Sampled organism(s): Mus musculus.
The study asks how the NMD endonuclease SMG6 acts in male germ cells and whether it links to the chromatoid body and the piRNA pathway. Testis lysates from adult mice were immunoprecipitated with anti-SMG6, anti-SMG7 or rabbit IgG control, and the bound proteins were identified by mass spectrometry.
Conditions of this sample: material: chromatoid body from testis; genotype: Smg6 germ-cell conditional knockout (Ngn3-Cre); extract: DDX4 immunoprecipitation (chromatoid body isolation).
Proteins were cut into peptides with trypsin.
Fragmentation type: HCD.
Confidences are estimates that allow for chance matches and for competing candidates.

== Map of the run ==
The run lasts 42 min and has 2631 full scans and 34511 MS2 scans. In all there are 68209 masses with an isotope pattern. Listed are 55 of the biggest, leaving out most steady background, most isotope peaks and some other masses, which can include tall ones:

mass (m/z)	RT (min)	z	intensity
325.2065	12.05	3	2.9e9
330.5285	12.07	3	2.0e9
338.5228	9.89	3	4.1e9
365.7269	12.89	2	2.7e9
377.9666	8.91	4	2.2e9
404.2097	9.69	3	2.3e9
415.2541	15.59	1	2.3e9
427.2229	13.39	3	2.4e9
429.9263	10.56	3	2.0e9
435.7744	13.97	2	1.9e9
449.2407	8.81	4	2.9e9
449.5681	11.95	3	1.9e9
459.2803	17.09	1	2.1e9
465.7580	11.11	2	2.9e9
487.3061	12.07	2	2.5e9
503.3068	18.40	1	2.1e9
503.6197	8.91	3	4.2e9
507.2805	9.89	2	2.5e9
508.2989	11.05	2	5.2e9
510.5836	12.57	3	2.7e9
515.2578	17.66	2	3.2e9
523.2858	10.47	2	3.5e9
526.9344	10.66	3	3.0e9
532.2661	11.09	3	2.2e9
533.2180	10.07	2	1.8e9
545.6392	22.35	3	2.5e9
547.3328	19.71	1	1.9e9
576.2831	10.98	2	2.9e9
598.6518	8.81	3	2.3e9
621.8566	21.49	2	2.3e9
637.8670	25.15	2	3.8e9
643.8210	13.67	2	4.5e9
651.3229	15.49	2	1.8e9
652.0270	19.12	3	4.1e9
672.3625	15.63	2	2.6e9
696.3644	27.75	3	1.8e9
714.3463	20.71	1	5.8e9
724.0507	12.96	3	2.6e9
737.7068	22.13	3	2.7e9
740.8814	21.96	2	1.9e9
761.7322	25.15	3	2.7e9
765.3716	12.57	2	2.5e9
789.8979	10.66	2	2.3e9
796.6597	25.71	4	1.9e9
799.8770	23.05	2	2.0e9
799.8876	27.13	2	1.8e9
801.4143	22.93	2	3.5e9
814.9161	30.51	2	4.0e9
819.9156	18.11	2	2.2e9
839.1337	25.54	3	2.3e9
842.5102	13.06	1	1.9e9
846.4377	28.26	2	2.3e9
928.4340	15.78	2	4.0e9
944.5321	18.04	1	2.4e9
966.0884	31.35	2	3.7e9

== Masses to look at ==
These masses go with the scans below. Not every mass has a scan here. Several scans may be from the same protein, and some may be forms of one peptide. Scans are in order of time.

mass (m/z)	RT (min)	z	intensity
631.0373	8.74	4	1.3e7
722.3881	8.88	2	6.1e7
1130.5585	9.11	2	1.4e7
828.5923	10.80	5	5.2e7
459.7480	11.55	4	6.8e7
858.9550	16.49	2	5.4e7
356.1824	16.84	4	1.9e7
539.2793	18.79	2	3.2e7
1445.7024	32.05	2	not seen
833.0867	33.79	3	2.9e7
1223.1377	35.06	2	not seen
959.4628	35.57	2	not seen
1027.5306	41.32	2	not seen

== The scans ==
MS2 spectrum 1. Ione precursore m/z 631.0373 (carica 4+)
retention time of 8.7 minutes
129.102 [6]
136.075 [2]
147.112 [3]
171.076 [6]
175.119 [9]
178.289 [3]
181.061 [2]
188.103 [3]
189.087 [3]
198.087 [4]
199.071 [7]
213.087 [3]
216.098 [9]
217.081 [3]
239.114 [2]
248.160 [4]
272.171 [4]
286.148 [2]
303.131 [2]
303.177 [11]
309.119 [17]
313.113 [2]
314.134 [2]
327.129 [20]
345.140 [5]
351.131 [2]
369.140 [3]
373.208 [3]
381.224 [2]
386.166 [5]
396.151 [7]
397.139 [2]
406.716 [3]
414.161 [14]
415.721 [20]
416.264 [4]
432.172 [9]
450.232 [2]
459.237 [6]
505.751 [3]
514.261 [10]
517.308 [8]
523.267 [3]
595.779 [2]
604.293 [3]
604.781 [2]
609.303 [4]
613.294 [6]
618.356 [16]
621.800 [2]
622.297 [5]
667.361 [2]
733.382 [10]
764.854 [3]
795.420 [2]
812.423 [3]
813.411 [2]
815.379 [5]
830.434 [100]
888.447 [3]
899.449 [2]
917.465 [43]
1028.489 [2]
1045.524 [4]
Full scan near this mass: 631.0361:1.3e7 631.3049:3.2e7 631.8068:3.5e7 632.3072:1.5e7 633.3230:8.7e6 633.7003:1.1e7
Possible identities:
  THSTHPDDEDSGPYKHISPGDTK: about even
Annotation: y1-H2O 129.10, imm Y 136.08, y1 147.11, b2 239.11, y2 248.16, y6 604.29
Likely co-fragmented peptide: ESQSPDTTIQR/2 at m/z 631.31, with y1 175.12, b2 217.08, y2 303.18, b3 345.14, y3 416.26, b4 432.17, y4 517.31, y5 618.36, y6 733.38, y7 830.43, y8 917.47, y9 1045.52

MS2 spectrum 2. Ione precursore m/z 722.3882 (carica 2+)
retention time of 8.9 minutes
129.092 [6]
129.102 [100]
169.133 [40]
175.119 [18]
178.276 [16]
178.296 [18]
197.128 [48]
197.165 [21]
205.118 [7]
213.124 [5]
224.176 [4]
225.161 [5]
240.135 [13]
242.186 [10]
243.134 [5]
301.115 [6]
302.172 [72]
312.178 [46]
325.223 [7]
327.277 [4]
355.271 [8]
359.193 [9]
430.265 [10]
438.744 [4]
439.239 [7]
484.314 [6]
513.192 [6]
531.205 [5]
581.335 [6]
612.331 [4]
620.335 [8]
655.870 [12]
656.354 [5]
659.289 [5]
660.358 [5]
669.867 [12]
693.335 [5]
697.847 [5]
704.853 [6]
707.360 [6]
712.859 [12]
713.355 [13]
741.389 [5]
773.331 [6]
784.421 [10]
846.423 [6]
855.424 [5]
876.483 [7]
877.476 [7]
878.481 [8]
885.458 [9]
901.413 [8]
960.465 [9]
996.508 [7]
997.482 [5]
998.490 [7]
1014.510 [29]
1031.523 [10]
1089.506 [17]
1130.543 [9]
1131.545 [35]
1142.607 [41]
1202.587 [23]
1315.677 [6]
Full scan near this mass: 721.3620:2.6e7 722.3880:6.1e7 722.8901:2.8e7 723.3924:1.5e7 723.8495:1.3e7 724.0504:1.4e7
Possible identities:
  KIIENGETEKPVS: almost certain
Annotation: y2 205.12, b2-H2O 224.18, b2-NH3 225.16, b2 242.19, int(ENG) 301.12, y3 302.17, int(KPV) 325.22, a3 327.28, b3 355.27, int(TEK) 359.19, y4 430.27, b4 484.31, b5-NH3 581.34, b11^2+ 620.34, y6 660.36, b12^2+ 669.87, b7 784.42, y8 846.42, y9 960.47, b9-H2O 996.51, b9-NH3 997.48, b9 1014.51, y10 1089.51, b10 1142.61, y11 1202.59, y12 1315.68

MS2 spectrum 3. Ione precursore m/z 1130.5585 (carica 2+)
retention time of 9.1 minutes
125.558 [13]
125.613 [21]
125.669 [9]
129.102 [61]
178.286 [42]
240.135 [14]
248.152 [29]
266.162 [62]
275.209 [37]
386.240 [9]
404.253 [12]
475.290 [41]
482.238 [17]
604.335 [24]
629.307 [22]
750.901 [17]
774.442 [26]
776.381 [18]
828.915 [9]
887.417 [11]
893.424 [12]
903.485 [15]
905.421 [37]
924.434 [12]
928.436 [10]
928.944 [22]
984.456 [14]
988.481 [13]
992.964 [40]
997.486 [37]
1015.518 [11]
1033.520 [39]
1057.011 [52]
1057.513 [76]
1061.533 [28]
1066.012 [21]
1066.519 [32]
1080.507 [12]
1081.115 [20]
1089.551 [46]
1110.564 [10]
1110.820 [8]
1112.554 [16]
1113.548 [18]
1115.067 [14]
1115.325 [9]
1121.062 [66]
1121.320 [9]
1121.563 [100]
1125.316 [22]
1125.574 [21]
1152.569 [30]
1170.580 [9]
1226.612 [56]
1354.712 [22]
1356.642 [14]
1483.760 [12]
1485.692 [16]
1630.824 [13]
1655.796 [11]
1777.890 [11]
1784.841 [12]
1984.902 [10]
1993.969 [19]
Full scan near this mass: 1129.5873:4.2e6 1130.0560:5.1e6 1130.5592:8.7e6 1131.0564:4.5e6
Possible identities:
  KHSEAKPYVC[+57.0215]NVC[+57.0215]HRAFR at M+1: about even
Annotation: b2-H2O 248.15, b2 266.16, b4 482.24, y16-H2O^2+ 988.48, y16^2+ 997.49, y17-H2O^2+ 1057.01, y17-NH3^2+ 1057.51, y17^2+ 1066.01, y17^2+ isotope 1066.52, precursor-H2O^2+ 1121.06, precursor-NH3^2+ 1121.56, y14 1777.89, y16 1993.97

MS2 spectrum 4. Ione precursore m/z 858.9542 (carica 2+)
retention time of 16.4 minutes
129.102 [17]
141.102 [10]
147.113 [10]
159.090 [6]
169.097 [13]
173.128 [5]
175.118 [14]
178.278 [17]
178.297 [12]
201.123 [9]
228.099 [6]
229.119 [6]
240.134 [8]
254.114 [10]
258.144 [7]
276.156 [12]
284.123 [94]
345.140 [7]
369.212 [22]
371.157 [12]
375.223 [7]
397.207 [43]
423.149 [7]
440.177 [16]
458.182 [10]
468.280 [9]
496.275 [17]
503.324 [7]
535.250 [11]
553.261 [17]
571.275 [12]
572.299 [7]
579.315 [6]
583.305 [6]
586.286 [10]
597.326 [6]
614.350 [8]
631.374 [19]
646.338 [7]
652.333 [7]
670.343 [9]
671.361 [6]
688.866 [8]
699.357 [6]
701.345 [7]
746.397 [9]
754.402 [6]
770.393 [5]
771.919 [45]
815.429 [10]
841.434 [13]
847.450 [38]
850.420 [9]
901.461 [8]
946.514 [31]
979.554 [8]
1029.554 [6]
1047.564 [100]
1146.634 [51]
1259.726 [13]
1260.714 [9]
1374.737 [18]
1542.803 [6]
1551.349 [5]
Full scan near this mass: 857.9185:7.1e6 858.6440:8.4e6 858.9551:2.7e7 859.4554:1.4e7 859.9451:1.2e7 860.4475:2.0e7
Possible identities:
  SSPADLVTVTDQKVEK: almost certain
Annotation: y1-H2O 129.10, int(PA-CO) 141.10, y1 147.11, int(PA) 169.10, int(VT-CO) 173.13, int(VT) 201.12, int(DL) 229.12, b3-H2O 254.11, y2-H2O 258.14, y2 276.16, int(PAD) 284.12, int(TDQ) 345.14, int(SPAD) 371.16, y3 375.22, int(PADL) 397.21, b5-H2O 440.18, b5 458.18, int(PADLV) 496.28, y4 503.32, b6-H2O 553.26, b6 571.28, int(PADLVT) 597.33, y5-NH3 614.35, y5 631.37, b7-H2O 652.33, b7 670.34, y6 746.40, y14^2+ 771.92, y15^2+ 815.43, y7 847.45, y8 946.51, y9-H2O 1029.55, y9 1047.56, y10 1146.63, y11 1259.73, y12 1374.74

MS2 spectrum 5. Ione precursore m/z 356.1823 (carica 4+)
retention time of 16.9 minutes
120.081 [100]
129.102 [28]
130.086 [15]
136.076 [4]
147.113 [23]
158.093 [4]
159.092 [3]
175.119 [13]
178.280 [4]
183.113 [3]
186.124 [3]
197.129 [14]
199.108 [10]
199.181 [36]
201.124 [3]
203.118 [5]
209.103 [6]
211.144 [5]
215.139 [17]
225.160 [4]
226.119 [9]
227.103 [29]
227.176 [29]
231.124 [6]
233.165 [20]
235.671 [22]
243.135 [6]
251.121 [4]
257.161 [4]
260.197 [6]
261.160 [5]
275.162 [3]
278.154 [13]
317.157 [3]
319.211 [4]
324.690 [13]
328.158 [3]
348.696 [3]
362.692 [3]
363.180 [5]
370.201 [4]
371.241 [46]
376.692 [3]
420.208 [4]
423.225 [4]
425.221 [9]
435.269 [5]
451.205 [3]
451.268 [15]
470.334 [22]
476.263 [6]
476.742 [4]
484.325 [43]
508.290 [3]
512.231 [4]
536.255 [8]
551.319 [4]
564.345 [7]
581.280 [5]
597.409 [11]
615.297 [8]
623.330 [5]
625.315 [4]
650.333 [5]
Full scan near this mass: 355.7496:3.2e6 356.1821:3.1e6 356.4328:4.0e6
Possible identities:
  FLDKHMPQFMK: almost certain
Annotation: imm F 120.08, y1-H2O 129.10, y1-NH3 130.09, y1 147.11, a2 233.17, b2 261.16, y2 278.15, y5-NH3^2+ 317.16, y3 425.22, y7-NH3^2+ 451.21, int(DKHM) 512.23, y4-NH3 536.26, y9^2+ 581.28, b5-H2O 623.33, y5 650.33

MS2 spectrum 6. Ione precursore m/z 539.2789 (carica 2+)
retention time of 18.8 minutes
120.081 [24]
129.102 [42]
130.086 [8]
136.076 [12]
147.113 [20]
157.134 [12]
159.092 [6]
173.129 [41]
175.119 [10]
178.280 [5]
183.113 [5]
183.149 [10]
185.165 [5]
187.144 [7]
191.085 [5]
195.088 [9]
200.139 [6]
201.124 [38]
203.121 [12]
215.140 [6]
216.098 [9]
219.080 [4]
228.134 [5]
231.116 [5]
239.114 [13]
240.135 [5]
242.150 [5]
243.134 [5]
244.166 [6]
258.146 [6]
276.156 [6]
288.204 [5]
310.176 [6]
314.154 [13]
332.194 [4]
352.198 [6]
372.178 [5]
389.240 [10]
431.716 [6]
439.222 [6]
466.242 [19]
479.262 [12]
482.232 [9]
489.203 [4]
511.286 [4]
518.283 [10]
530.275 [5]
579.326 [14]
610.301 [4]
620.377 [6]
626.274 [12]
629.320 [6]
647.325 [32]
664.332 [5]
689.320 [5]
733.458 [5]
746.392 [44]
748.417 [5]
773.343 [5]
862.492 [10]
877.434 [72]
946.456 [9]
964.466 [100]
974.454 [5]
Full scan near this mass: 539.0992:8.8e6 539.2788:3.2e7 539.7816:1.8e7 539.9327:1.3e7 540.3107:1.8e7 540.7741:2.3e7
Possible identities:
  ISMVEELEK: almost certain
Annotation: y1-H2O 129.10, y1-NH3 130.09, y1 147.11, a2 173.13, b2-H2O 183.11, int(SM-CO) 191.09, b2 201.12, int(MV-CO) 203.12, int(EL-CO) 215.14, int(SM) 219.08, int(MV) 231.12, int(EL) 243.13, y2-H2O 258.15, y2 276.16, b3-H2O 314.15, int(EEL) 372.18, y3 389.24, y7^2+ 439.22, int(MVEE) 489.20, y4 518.28, precursor-H2O^2+ 530.28, y5-H2O 629.32, y5 647.33, b6 689.32, y6 746.39, y7 877.43, y8-H2O 946.46, y8 964.47

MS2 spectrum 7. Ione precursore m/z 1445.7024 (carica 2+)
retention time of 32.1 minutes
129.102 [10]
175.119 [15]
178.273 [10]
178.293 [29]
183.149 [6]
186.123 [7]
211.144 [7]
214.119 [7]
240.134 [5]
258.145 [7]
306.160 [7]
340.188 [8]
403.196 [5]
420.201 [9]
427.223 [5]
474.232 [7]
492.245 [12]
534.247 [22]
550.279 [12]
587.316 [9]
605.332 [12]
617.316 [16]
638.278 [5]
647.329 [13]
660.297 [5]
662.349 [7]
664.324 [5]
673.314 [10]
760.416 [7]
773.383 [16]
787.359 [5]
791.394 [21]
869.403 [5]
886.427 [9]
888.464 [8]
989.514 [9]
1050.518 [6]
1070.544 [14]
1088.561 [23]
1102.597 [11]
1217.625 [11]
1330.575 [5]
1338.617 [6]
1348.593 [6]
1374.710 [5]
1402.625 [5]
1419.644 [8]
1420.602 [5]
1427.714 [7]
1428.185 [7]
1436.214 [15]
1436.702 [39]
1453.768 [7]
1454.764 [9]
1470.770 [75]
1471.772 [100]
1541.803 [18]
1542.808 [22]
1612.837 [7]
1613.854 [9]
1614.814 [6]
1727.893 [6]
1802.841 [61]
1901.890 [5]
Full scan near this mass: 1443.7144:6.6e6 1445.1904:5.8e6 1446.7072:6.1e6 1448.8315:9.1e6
Possible identities:
  EKYAIGEPTVPSTLAEEFTYNPFMR: highly likely
Annotation: y1 175.12, b2-H2O 240.13, b2 258.15, y2 306.16, b3-H2O 403.20, b4-H2O 474.23, b4 492.25, y4 550.28, b5-H2O 587.32, b5 605.33, b6 662.35, y5 664.32, b7-H2O 773.38, b7 791.39, b10-H2O 1070.54, b10 1088.56, precursor-H2O^2+ 1436.70, y15 1802.84

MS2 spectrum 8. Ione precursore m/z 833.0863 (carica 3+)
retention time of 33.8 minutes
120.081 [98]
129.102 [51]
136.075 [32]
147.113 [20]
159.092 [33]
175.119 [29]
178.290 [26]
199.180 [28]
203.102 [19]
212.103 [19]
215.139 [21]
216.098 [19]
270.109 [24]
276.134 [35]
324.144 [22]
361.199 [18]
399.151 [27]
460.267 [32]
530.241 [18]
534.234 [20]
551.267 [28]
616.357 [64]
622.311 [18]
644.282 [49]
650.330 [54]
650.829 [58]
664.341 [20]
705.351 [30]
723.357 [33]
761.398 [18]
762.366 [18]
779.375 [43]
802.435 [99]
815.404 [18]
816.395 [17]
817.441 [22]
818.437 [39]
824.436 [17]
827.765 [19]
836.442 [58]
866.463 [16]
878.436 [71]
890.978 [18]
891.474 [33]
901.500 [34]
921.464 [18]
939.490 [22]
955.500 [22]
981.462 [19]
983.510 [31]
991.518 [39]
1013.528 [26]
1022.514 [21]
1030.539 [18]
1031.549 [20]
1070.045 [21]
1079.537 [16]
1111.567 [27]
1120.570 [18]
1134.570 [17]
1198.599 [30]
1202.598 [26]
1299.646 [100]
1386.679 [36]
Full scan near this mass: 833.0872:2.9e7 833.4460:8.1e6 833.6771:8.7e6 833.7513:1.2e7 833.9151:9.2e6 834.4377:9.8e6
Possible identities:
  WHGGIATIFQSPGDEVWGVVWR: almost certain
Annotation: imm F 120.08, imm W 159.09, y1 175.12, int(TI) 215.14, int(QS) 216.10, int(PGD) 270.11, int(FQ) 276.13, b2 324.14, y2 361.20, int(PGDE) 399.15, y3 460.27, b5 551.27, y5 616.36, b6 622.31, y11^2+ 650.33, y11^2+ isotope 650.83, b7-H2O 705.35, b7 723.36, y6 802.44, b8-H2O 818.44, b8 836.44, y7 901.50, b9 983.51, y8-NH3 1013.53, y8 1030.54, y8 isotope 1031.55, b10 1111.57, b11 1198.60, y10 1202.60, y11 1299.65, y12 1386.68

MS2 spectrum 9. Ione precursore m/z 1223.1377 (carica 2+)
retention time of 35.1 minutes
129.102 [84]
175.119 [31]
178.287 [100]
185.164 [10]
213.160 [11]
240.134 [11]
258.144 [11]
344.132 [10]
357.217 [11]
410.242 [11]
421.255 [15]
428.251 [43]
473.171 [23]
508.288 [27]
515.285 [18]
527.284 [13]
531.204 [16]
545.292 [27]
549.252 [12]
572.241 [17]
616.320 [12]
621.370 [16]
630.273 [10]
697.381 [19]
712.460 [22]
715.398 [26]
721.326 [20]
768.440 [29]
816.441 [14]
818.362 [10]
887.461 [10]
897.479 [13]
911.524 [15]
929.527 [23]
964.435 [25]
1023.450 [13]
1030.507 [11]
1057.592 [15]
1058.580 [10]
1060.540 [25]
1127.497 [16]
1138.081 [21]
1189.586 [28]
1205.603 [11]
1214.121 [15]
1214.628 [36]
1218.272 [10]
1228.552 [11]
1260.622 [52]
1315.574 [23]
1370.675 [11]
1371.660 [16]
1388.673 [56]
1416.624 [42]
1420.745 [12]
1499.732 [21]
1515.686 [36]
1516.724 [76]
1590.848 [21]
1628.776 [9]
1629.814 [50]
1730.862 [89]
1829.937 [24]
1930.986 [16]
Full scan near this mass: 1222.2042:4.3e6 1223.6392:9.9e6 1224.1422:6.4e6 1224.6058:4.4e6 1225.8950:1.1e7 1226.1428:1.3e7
Possible identities:
  AVKESTVTLQQAEYEFLSFVR: almost certain
Annotation: y1 175.12, int(KE-H2O) 240.13, int(KE) 258.14, b4-H2O 410.24, y3 421.26, b4 428.25, y4 508.29, b5 515.29, b6 616.32, y5 621.37, b7-H2O 697.38, b7 715.40, y6 768.44, b8 816.44, y7 897.48, b9-H2O 911.52, b9 929.53, b10 1057.59, y8 1060.54, y19^2+ 1138.08, y9 1189.59, precursor-H2O^2+ 1214.12, precursor-NH3^2+ 1214.63, y10 1260.62, y11-H2O 1370.68, y11-NH3 1371.66, y11 1388.67, y12-NH3 1499.73, y12 1516.72, y13 1629.81, y14 1730.86, y15 1829.94, y16 1930.99

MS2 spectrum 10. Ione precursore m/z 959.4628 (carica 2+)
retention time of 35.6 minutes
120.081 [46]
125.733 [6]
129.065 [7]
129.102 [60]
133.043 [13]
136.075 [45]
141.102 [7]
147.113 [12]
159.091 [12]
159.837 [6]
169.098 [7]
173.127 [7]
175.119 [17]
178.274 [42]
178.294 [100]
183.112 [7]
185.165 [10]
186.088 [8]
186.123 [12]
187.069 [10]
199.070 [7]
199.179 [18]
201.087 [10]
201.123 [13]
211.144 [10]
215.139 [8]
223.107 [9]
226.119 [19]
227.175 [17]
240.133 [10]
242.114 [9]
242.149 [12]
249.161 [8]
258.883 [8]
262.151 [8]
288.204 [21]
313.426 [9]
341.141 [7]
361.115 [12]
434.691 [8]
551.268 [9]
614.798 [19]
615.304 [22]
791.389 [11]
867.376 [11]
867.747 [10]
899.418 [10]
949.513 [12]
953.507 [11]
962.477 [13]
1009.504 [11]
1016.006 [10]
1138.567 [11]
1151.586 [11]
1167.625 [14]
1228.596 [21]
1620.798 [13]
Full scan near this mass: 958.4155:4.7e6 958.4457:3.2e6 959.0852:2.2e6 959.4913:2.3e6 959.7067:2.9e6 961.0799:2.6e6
Possible identities: no confident match

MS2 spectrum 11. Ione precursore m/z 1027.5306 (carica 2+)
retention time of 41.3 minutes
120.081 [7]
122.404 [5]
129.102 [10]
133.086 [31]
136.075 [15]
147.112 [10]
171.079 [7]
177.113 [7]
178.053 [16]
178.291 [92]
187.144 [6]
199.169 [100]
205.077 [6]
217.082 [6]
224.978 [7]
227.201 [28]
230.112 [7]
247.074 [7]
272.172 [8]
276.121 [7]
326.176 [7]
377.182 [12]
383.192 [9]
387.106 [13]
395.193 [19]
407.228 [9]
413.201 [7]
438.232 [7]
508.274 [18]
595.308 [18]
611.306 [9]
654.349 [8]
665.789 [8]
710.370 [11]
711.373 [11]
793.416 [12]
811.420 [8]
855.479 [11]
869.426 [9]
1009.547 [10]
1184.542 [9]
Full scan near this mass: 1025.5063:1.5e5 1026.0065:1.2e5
Possible identities: unassigned

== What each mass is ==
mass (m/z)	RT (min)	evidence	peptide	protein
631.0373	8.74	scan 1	THSTHPDDEDSGPYKHISPGDTK (uncertain)	Polr2a, if the peptide is right
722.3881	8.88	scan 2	KIIENGETEKPVS	Rexo2
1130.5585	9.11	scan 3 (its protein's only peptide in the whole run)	KHSEAKPYVC[+57.0215]NVC[+57.0215]HRAFR at M+1 (uncertain)	Znf142, if the peptide is right (rests on one peptide)
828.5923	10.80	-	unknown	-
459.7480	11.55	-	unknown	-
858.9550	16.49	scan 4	SSPADLVTVTDQKVEK	Impa1
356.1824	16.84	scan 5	FLDKHMPQFMK	Rexo2
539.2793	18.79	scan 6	ISMVEELEK	Kars1
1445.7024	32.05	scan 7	EKYAIGEPTVPSTLAEEFTYNPFMR	Hagh
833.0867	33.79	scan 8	WHGGIATIFQSPGDEVWGVVWR	Ggct
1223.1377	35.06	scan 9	AVKESTVTLQQAEYEFLSFVR	Rexo2
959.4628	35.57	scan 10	unknown	-
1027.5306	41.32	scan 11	unknown	-

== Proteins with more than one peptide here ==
- Scans 2, 5 and 9: 3 peptides of Oligoribonuclease, mitochondrial (Rexo2, Q9D8S4). These scans cover residues 109-129, 150-160 and 225-237 of its 237 residues.